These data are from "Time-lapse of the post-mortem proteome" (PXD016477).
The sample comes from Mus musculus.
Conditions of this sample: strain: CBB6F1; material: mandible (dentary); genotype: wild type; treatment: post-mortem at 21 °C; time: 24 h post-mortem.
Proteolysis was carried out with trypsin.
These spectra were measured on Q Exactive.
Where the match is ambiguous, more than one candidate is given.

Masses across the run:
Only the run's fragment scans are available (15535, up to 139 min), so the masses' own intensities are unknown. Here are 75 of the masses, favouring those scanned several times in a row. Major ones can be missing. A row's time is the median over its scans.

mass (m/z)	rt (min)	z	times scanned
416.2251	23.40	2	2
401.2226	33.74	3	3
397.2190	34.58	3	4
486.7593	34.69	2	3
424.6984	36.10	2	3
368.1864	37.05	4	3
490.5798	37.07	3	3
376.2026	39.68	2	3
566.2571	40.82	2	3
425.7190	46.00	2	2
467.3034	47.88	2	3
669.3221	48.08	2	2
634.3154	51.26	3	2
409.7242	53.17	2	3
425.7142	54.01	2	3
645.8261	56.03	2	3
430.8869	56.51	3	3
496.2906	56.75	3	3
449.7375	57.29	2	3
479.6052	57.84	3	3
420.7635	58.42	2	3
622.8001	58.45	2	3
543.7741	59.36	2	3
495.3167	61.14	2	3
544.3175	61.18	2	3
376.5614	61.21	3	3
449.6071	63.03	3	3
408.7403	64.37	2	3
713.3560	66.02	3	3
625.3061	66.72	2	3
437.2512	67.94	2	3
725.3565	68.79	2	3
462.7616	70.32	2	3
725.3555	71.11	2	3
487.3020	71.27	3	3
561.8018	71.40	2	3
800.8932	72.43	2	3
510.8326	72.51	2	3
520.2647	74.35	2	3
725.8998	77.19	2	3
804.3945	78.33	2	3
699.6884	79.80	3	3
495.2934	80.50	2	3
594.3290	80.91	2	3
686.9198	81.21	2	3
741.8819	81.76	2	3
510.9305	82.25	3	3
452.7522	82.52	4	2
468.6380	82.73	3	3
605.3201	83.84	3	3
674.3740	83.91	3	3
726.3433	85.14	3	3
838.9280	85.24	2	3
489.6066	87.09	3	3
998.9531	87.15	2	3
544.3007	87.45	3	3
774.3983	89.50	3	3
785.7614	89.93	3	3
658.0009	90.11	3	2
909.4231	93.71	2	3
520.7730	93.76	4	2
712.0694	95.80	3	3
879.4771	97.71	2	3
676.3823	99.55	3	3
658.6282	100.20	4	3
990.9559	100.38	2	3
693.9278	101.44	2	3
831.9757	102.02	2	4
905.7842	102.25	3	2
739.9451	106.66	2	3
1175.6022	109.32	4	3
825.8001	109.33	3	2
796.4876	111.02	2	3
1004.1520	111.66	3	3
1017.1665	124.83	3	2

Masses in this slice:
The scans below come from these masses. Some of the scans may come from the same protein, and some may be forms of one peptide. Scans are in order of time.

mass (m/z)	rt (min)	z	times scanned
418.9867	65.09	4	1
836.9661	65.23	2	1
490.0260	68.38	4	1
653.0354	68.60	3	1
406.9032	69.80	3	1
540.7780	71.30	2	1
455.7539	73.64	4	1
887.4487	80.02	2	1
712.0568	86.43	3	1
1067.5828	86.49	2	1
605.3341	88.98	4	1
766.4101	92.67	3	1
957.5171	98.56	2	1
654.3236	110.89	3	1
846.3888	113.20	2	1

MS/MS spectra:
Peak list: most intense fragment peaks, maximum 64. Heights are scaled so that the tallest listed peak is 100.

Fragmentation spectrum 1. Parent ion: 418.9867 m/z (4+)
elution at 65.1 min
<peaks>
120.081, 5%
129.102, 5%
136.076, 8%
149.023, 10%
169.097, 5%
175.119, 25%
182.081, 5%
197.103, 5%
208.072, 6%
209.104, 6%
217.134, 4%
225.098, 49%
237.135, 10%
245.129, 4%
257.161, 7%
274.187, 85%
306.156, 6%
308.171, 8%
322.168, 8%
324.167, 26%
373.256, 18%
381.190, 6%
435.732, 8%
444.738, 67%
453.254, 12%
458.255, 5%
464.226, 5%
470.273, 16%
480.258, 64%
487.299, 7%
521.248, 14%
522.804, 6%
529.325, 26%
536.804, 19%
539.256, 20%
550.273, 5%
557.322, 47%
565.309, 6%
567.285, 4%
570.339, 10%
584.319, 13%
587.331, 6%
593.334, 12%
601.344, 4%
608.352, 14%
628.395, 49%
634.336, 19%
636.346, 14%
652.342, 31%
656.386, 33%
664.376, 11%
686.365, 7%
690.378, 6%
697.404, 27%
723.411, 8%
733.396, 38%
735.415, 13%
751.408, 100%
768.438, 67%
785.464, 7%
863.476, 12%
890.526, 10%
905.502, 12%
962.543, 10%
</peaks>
Assigned peaks: y1 175.12, a2 197.10, internal HA 209.10, b2 225.10, internal HV 237.14, y2-NH3 257.16, y2 274.19, b3-H2O 306.16, internal VHA 308.17, b3 324.17, y3 373.26, b4 381.19, b9-H2O++ 435.73, b9++ 444.74, y8-NH3++ 453.25, b5-H2O 464.23, y4-NH3 470.27, b10++ 480.26, y4 487.30, b6-H2O 521.25, b11++ 536.80, b6 539.26, y5-NH3 584.32, y5 601.34, b7-H2O 634.34, b7 652.34, y6-NH3 697.40, a8 723.41, b8-H2O 733.40, b8 751.41, y7-NH3 768.44, y7 785.46, y8-NH3 905.50
Peptide: SHVGTGIVHAINNVVR
Estimated confidence: 99%

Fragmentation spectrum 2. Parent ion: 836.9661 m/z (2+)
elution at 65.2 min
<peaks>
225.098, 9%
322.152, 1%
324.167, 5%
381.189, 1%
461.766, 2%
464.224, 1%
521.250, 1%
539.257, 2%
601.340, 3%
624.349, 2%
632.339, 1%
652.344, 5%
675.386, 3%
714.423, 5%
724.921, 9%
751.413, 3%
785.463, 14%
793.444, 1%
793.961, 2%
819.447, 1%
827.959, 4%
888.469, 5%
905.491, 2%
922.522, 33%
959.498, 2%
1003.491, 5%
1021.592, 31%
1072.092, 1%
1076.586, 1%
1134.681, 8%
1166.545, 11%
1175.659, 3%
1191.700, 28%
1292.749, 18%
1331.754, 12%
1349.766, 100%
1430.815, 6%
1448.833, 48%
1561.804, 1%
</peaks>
The same neutral mass as scan 1, at another charge and at about the same time. Recurring here: scan 1's b2, b3, b4, b6, b7, b8, y5 and y7.
Assigned peaks: b2 225.10, b3 324.17, b4 381.19, y8++ 461.77, b5-H2O 464.22, b6-H2O 521.25, b6 539.26, y5 601.34, a7 624.35, b7 652.34, y13++ 675.39, y6 714.42, y14++ 724.92, b8 751.41, y7 785.46, y15++ 793.44, precursor-H2O++ 827.96, b9 888.47, y8-NH3 905.49, y8 922.52, b10 959.50, y9 1021.59, y10 1134.68, y11 1191.70, y12 1292.75, y13-H2O 1331.75, y13 1349.77, y14-H2O 1430.82, y14 1448.83
Peptide: SHVGTGIVHAINNVVR
Estimated confidence: 99%

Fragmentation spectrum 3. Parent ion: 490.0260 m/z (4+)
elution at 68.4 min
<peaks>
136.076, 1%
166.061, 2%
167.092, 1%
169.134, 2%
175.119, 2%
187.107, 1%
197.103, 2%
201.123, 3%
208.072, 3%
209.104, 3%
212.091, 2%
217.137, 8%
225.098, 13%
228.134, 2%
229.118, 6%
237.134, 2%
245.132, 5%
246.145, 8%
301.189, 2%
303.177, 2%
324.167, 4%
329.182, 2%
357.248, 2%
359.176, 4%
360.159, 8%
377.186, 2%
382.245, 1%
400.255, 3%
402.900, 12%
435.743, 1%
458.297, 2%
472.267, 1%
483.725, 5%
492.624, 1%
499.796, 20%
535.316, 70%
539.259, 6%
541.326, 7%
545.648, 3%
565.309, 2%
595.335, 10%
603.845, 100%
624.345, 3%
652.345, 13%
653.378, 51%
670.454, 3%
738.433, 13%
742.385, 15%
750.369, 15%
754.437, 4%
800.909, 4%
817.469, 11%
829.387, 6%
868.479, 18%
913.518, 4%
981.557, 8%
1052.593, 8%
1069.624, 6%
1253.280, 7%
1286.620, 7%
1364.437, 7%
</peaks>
Relative to scan 1, the neutral mass is about 284.16 Da heavier. The peaks in common include that scan's b2, b3, b6, b7 and y1. Moved by the same mass: that scan's y7 to 1069.62 (y10 here).
Assigned peaks: y1 175.12, a2 197.10, internal HA 209.10, b2 225.10, internal IN 228.13, internal HV 237.13, y3 303.18, b3 324.17, internal GTGI 329.18, y11+++ 402.90, y14+++ 492.62, y9++ 499.80, y10++ 535.32, b6 539.26, y5-NH3 541.33, y11-NH3++ 595.34, y11++ 603.85, a7 624.35, b7 652.35, y12++ 653.38, y14++ 738.43, y7-NH3 754.44, y16++ 817.47, y8-NH3 868.48, y9-NH3 981.56, y10-NH3 1052.59, y10 1069.62
Peptide: SHVGTGIVHAINNVVRGAR
Estimated confidence: 99%

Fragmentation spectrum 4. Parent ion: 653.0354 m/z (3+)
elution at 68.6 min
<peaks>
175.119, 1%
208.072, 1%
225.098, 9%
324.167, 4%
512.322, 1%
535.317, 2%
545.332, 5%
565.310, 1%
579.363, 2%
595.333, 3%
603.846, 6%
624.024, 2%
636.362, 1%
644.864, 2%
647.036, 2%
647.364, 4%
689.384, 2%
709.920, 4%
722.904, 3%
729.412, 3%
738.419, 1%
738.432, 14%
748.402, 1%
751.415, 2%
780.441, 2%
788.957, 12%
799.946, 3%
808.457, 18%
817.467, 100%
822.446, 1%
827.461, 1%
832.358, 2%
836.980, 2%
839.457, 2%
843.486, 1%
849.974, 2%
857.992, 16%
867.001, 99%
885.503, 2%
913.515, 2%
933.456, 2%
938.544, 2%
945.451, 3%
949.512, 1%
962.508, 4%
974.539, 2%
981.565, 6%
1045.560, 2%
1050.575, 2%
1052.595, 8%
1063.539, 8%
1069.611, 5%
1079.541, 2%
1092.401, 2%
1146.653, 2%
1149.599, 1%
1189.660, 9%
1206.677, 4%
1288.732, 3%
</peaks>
Same neutral mass as scan 3, in a different charge state and at about the same time. Shared peaks include that scan's b2, b3, y1, y10++, y11++, y14++ and y16++.
Assigned peaks: y1 175.12, b2 225.10, b3 324.17, y10++ 535.32, y11-NH3++ 595.33, y11++ 603.85, y18+++ 624.02, y12-NH3++ 644.86, precursor-H2O+++ 647.04, precursor-NH3+++ 647.36, y13++ 709.92, y14++ 738.43, b8 751.42, y15-NH3++ 780.44, y15++ 788.96, y16-H2O++ 808.46, y16++ 817.47, y17-H2O++ 857.99, y17++ 867.00, y8 885.50, y9-NH3 981.57, y10-NH3 1052.60, y11-NH3 1189.66, y11 1206.68, y12-NH3 1288.73
Peptide: SHVGTGIVHAINNVVRGAR
Estimated confidence: 99%

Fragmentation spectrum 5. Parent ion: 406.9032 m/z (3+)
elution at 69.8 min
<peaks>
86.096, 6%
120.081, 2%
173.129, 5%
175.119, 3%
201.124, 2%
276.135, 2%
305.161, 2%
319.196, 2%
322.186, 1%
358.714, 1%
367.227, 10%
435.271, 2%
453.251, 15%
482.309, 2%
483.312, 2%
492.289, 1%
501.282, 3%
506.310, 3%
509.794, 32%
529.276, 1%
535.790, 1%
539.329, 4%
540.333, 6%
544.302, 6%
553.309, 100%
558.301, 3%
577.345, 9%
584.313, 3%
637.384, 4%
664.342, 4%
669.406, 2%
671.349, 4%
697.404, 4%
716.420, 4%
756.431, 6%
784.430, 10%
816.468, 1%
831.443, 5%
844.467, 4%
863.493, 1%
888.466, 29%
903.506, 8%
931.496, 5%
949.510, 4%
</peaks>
Assigned peaks: immonium L/I 86.10, immonium F 120.08, a2 173.13, y1 175.12, b2 201.12, y2-NH3 305.16, y2 322.19, y6-NH3++ 358.71, y6++ 367.23, y3 435.27, y8++ 453.25, y9-NH3++ 501.28, y4 506.31, y9++ 509.79, y10-H2O++ 544.30, y10++ 553.31, y5 577.35, y6-NH3 716.42, a8 756.43, b8 784.43, y7-NH3 831.44, y8-NH3 888.47
Peptide: ISLGDRAAIFR
Estimated confidence: 99%

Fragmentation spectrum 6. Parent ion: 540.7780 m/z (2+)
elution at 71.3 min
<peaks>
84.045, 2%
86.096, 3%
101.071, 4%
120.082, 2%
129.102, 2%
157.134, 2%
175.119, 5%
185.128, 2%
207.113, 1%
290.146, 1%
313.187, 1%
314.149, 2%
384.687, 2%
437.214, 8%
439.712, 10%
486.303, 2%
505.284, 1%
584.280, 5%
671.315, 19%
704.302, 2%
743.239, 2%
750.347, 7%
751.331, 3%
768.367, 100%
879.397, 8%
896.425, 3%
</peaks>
Assigned peaks: immonium Q-NH3 84.05, immonium L/I 86.10, immonium Q 101.07, immonium F 120.08, a2 157.13, y1 175.12, b2 185.13, y2 290.15, b3 313.19, y6++ 384.69, y3 437.21, y7-H2O++ 439.71, y4 584.28, y5 671.32, y6 768.37, y7-NH3 879.40, y7 896.43
Peptide: LAQPSFFDR
Estimated confidence: 99%

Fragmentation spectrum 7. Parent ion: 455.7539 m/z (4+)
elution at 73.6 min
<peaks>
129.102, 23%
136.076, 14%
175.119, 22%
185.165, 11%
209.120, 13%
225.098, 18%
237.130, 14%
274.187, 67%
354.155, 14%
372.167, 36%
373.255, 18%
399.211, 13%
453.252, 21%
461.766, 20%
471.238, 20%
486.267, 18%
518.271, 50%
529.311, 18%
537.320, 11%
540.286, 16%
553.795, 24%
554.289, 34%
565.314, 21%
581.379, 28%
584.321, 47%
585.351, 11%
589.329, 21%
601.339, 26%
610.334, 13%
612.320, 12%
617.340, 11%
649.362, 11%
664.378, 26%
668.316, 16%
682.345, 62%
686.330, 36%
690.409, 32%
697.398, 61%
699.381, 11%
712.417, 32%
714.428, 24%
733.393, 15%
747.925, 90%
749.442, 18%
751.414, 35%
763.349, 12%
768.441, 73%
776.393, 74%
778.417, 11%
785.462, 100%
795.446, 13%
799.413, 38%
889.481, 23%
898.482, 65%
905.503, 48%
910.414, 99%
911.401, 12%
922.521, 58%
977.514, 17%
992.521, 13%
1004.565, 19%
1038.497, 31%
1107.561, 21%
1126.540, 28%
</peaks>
Against scan 1, the neutral mass is about 147.07 Da heavier. Shared peaks include scan 1's y1, y2, y3, y5 and y7. Moved by the same mass: that scan's b2 to 372.17 (b3 here), b3 to 471.24 (b4 here), b6 to 686.33 (b7 here), b7 to 799.41 (b8 here), b8 to 898.48 (b9 here).
Assigned peaks: y1 175.12, internal SH 225.10, y2 274.19, b3-H2O 354.16, b3 372.17, y3 373.26, y8-NH3++ 453.25, y8++ 461.77, b4 471.24, b10++ 518.27, y15+++ 529.31, b11++ 553.80, y5-NH3 584.32, y5 601.34, b12++ 610.33, b7-H2O 668.32, b7 686.33, y6-NH3 697.40, y6 714.43, y7-NH3 768.44, y7 785.46, b8 799.41, b9 898.48, y8-NH3 905.50, y8 922.52, y9-NH3 1004.57
Peptide: FSHVGTGIVHAINNVVR
Estimated confidence: 99%

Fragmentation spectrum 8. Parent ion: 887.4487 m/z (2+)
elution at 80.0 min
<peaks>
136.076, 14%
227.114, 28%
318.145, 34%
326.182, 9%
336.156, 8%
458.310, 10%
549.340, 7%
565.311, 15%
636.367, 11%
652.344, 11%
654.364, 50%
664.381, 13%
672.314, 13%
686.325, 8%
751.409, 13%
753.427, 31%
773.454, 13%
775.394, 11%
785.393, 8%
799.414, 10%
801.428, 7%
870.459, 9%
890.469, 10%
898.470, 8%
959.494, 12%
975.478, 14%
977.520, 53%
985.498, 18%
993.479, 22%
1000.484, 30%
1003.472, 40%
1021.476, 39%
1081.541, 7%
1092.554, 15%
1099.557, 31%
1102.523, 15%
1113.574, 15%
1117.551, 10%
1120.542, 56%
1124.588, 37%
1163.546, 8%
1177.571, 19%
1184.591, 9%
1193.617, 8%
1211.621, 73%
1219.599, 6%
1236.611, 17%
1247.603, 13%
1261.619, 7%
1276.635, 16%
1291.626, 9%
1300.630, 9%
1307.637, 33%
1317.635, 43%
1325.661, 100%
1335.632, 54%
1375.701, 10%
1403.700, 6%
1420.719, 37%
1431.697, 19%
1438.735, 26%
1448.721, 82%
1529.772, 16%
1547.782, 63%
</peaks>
Assigned peaks: immonium Y 136.08, y2 227.11, b3-H2O 318.15, y3 326.18, b3 336.16, y7 654.36, y8 753.43, y10 977.52, a9 993.48, b9-H2O 1003.47, b9 1021.48, a10 1092.55, b10-H2O 1102.52, b10 1120.54, y11 1124.59, b11 1177.57, y12-H2O 1193.62, y12 1211.62, a13 1307.64, b13-H2O 1317.64, y13 1325.66, b13 1335.63, a14 1420.72, b14-NH3 1431.70, y14 1438.74, b14 1448.72, b15-H2O 1529.77, b15 1547.78
Peptide: ATYLNSFSHVGTGIVHA
Estimated confidence: 99%

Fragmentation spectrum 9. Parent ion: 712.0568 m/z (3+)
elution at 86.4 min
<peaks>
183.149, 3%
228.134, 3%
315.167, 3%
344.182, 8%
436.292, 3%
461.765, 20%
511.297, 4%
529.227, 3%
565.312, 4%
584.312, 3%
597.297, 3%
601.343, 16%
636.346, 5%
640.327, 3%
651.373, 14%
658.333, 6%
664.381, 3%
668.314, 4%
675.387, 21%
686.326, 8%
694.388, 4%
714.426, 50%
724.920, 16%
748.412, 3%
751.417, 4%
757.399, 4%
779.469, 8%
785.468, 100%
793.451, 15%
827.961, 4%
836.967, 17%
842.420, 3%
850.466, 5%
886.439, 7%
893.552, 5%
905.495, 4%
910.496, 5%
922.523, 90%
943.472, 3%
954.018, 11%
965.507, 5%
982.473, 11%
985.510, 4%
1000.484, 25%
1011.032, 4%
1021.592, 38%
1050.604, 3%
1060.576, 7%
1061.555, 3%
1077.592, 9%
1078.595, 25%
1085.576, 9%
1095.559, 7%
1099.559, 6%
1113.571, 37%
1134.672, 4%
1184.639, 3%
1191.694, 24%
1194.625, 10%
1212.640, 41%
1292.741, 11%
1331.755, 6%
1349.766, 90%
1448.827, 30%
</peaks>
Relative to scan 7, this peptide measures about 314.16 Da heavier. The peaks in common include that scan's y5, y6, y7, y8 and y8++. Shifted by that mass: scan 7's b3 to 686.33 (b6 here), b7 to 1000.48 (b10 here), b8 to 1113.57 (b11 here), b9 to 1212.64 (b12 here).
Assigned peaks: b2 228.13, b3 315.17, y8++ 461.77, y9++ 511.30, y5-NH3 584.31, y5 601.34, y18+++ 636.35, a6 658.33, b6-H2O 668.31, y13++ 675.39, b6 686.33, y6 714.43, y14++ 724.92, y7 785.47, y15++ 793.45, y16-H2O++ 827.96, y16++ 836.97, b8 842.42, y8-NH3 905.50, y17++ 910.50, y8 922.52, b9 943.47, y18++ 954.02, b10-H2O 982.47, b10 1000.48, y19++ 1011.03, y9 1021.59, a11 1085.58, b11-H2O 1095.56, b11 1113.57, y10 1134.67, a12 1184.64, y11 1191.69, b12-H2O 1194.63, b12 1212.64, y12 1292.74, y13-H2O 1331.76, y13 1349.77, y14 1448.83
Peptide: LNSFSHVGTGIVHAINNVVR
Estimated confidence: 99%

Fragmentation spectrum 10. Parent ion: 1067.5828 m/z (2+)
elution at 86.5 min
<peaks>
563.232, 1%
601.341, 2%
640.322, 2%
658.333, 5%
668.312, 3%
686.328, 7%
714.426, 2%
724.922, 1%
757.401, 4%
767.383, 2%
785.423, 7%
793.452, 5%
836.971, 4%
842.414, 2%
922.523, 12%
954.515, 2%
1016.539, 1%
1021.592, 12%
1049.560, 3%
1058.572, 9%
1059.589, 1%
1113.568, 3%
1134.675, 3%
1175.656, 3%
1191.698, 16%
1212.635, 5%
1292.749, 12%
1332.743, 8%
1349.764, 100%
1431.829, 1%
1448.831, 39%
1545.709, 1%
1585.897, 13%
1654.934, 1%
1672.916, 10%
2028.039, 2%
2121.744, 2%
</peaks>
The same neutral mass as scan 9, at another charge and at about the same time. Recurring here: scan 9's y10, y11, y12, y13, y14, y14++, y15++ and y16++.
Assigned peaks: y5 601.34, a6 658.33, b6-H2O 668.31, b6 686.33, y6 714.43, y14++ 724.92, b7-H2O 767.38, y15++ 793.45, y16++ 836.97, b8 842.41, y8 922.52, y9 1021.59, precursor-H2O++ 1058.57, b11 1113.57, y10 1134.68, y11 1191.70, b12 1212.64, y12 1292.75, y13-NH3 1332.74, y13 1349.76, y14 1448.83, y15 1585.90, y16-H2O 1654.93, y16 1672.92
Peptide: LNSFSHVGTGIVHAINNVVR
Estimated confidence: 99%

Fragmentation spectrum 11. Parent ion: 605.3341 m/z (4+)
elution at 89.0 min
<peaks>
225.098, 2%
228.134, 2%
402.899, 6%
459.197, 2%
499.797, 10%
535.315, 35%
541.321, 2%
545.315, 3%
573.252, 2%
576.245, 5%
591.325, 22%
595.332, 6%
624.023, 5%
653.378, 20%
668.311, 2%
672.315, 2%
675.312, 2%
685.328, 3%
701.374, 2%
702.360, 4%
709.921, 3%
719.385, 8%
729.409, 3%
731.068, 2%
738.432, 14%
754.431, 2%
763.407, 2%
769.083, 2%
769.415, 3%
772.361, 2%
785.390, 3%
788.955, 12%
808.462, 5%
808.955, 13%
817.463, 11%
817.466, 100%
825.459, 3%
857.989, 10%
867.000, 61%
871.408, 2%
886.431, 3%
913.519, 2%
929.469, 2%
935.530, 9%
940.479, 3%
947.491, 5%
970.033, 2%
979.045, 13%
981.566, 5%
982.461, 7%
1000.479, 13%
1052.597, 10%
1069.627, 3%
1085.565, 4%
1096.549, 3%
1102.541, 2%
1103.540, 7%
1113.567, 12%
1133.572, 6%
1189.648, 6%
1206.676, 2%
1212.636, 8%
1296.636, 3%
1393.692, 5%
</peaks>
Against scan 10, this peptide measures about 284.16 Da heavier. Shared peaks include that scan's b11 and b12. Shifted by that mass, divided by the ion's charge: that scan's y8 to 1206.68 (y11 here), y14++ to 867.00 (y17++ here), y15++ to 935.53 (y18++ here), y16++ to 979.05 (y19++ here).
Assigned peaks: internal SH 225.10, b2 228.13, y11+++ 402.90, internal SFSH 459.20, y9++ 499.80, y10++ 535.32, y5-NH3 541.32, y16+++ 545.32, y11-NH3++ 595.33, y18+++ 624.02, y12++ 653.38, b6-H2O 668.31, b14-NH3++ 702.36, y13++ 709.92, y21+++ 731.07, y14++ 738.43, y7-NH3 754.43, y22+++ 769.08, y22+++ iso1 769.42, b7 785.39, y15++ 788.96, y16-H2O++ 808.46, y16-NH3++ 808.96, y16++ 817.47, y17-H2O++ 857.99, y17++ 867.00, y18++ 935.53, y19-H2O++ 970.03, y19++ 979.05, y9-NH3 981.57, b10 1000.48, y10 1069.63, b11-NH3 1096.55, b11 1113.57, y11-NH3 1189.65, y11 1206.68, b12 1212.64
Peptide: LNSFSHVGTGIVHAINNVVRGAR
Estimated confidence: 99%

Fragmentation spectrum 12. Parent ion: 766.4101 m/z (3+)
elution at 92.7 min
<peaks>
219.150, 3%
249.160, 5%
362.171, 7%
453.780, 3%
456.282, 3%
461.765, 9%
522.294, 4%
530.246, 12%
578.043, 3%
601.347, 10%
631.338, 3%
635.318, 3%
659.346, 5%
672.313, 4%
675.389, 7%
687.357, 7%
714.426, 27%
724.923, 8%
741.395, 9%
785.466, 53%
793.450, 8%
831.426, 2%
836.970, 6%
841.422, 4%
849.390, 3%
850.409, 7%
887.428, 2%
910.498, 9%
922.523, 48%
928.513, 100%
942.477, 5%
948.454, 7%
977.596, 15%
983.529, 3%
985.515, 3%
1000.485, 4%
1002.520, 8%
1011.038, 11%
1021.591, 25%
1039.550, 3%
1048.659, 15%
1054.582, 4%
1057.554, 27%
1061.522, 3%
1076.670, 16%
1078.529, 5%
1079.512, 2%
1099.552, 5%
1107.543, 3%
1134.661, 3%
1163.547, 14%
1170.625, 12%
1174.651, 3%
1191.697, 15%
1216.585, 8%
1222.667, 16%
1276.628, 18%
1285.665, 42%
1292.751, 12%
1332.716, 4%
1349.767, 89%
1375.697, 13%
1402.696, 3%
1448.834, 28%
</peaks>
Compared with scan 10, this peptide measures about 163.06 Da heavier. The peaks in common include scan 10's y10, y11, y12, y13, y14, y14++, y15++ and y16++. Shifted by that mass: scan 10's b6 to 849.39 (b7 here), b11 to 1276.63 (b12 here), b12 to 1375.70 (b13 here).
Assigned peaks: a2 249.16, y8++ 461.77, y5 601.35, y13++ 675.39, y6 714.43, y14++ 724.92, y7 785.47, y15++ 793.45, y16++ 836.97, b7 849.39, y17++ 910.50, y8 922.52, b8 948.45, y19-NH3++ 1002.52, y19++ 1011.04, y9 1021.59, y10 1134.66, b11 1163.55, y11 1191.70, b12 1276.63, y12 1292.75, y13 1349.77, b13 1375.70, y14 1448.83
Peptide: YLNSFSHVGTGIVHAINNVVR
Estimated confidence: 99%

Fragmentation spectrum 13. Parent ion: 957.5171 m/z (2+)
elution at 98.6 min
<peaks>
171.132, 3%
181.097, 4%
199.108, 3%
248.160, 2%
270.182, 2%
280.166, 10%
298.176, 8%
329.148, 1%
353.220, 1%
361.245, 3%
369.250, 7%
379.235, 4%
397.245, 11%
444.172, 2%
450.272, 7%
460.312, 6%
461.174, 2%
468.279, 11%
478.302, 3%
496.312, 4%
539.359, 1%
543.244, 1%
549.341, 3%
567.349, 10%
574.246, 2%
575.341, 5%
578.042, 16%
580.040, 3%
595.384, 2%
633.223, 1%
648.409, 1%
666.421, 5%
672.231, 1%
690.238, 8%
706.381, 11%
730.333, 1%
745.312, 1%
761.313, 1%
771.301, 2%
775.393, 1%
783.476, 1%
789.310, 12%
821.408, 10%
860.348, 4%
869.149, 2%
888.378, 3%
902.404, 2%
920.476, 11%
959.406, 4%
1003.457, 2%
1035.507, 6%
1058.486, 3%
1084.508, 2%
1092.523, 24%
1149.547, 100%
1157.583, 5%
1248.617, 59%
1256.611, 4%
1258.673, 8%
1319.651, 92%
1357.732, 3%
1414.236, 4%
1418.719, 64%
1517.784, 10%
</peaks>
Assigned peaks: internal PT-H2O 181.10, internal PT 199.11, y2 248.16, internal VVA 270.18, internal VPT-H2O 280.17, internal VPT 298.18, internal VGGD 329.15, y3 361.25, a4 369.25, b4-H2O 379.24, b4 397.25, y4 460.31, internal PTVVA 468.28, b5-H2O 478.30, b5 496.31, internal PTVVAV 567.35, y5 575.34, b6 595.38, b7-H2O 648.41, b7 666.42, y6 706.38, y7 821.41, y8 920.48, y9 1035.51, y10 1092.52, y11 1149.55, y12 1248.62, y13 1319.65, y14 1418.72, y15 1517.78
Peptide: VVPTVVAVGGDVDMDVLTK
Estimated confidence: 99%

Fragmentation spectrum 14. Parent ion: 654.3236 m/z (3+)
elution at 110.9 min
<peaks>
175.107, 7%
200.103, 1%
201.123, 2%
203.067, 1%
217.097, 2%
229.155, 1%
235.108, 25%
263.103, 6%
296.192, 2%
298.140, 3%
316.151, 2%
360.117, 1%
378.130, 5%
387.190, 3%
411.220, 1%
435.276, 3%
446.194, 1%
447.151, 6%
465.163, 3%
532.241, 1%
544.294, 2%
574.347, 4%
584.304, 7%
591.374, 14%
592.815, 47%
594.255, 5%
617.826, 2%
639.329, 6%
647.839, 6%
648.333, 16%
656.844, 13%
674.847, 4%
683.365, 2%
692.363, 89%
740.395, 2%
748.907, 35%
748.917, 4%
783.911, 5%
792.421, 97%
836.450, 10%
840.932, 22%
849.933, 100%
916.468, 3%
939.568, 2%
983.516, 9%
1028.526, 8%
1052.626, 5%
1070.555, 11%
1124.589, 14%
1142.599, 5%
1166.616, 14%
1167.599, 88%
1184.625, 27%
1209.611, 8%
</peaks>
Assigned peaks: internal AQ 200.10, internal SL 201.12, internal DS 203.07, a2 235.11, b2 263.10, y4++ 296.19, internal DSL-H2O 298.14, internal DSL 316.15, b3-H2O 360.12, b3 378.13, internal DSLA 387.19, y3 435.28, b4-H2O 447.15, b4 465.16, y8++ 544.29, y4-NH3 574.35, y9-NH3++ 584.30, y4 591.37, y9++ 592.82, internal PSFFD 594.26, y10-H2O++ 647.84, y10-NH3++ 648.33, y10++ 656.84, y11-H2O++ 683.37, y11++ 692.36, y12-NH3++ 740.40, y12++ 748.91, y13-NH3++ 783.91, y13++ 792.42, y6-NH3 836.45, y14-H2O++ 840.93, y14++ 849.93, y7-NH3 983.52, y8-NH3 1070.56, y9-H2O 1166.62, y9-NH3 1167.60, y9 1184.63
Peptide: DFDSLAQPSFFDRFIR
Estimated confidence: 99%

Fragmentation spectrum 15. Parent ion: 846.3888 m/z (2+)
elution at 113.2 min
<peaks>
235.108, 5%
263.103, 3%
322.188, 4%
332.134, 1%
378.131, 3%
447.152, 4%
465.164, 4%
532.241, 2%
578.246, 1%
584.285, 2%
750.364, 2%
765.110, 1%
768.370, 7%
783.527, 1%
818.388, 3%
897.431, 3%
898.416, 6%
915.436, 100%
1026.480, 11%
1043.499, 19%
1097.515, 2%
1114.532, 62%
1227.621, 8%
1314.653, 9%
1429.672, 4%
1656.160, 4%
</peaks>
Relative to scan 14, this peptide measures about 269.19 Da lighter. The peaks in common include scan 14's b2, b3 and b4. Shifted by that mass: scan 14's y4 to 322.19 (y2 here), y9 to 915.44 (y7 here).
Assigned peaks: a2 235.11, b2 263.10, y2 322.19, b3 378.13, b4-H2O 447.15, b4 465.16, b5 578.25, y4 584.29, internal PSFFDR 750.36, y6 818.39, y7-H2O 897.43, y7-NH3 898.42, y7 915.44, y8-NH3 1026.48, y8 1043.50, y9-NH3 1097.52, y9 1114.53, y10 1227.62, y11 1314.65, y12 1429.67
Peptide: DFDSLAQPSFFDRF
Estimated confidence: 99%

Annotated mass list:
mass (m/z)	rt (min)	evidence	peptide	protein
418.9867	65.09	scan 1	SHVGTGIVHAINNVVR	Col6a2
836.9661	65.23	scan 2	SHVGTGIVHAINNVVR	Col6a2
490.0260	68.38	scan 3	SHVGTGIVHAINNVVRGAR	Col6a2
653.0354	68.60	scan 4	SHVGTGIVHAINNVVRGAR	Col6a2
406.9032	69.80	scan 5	ISLGDRAAIFR	Col6a2
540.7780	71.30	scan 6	LAQPSFFDR	Col6a2
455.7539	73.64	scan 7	FSHVGTGIVHAINNVVR	Col6a2
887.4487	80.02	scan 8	ATYLNSFSHVGTGIVHA	Col6a2
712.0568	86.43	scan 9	LNSFSHVGTGIVHAINNVVR	Col6a2
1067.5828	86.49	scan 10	LNSFSHVGTGIVHAINNVVR	Col6a2
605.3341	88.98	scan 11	LNSFSHVGTGIVHAINNVVRGAR	Col6a2
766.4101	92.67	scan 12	YLNSFSHVGTGIVHAINNVVR	Col6a2
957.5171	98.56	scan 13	VVPTVVAVGGDVDMDVLTK	Col6a2
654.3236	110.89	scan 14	DFDSLAQPSFFDRFIR	Col6a2
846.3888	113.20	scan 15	DFDSLAQPSFFDRF	Col6a2

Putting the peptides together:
- Scans 1, 2, 3, 4, 5, 6, 7, 8, 9, 10, 11, 12, 13, 14 and 15: 12 peptides of Collagen alpha-2(VI) chain (Col6a2, Q02788). These scans cover residues 923-948, 984-1013 and 1016-1031 of its 1034 residues.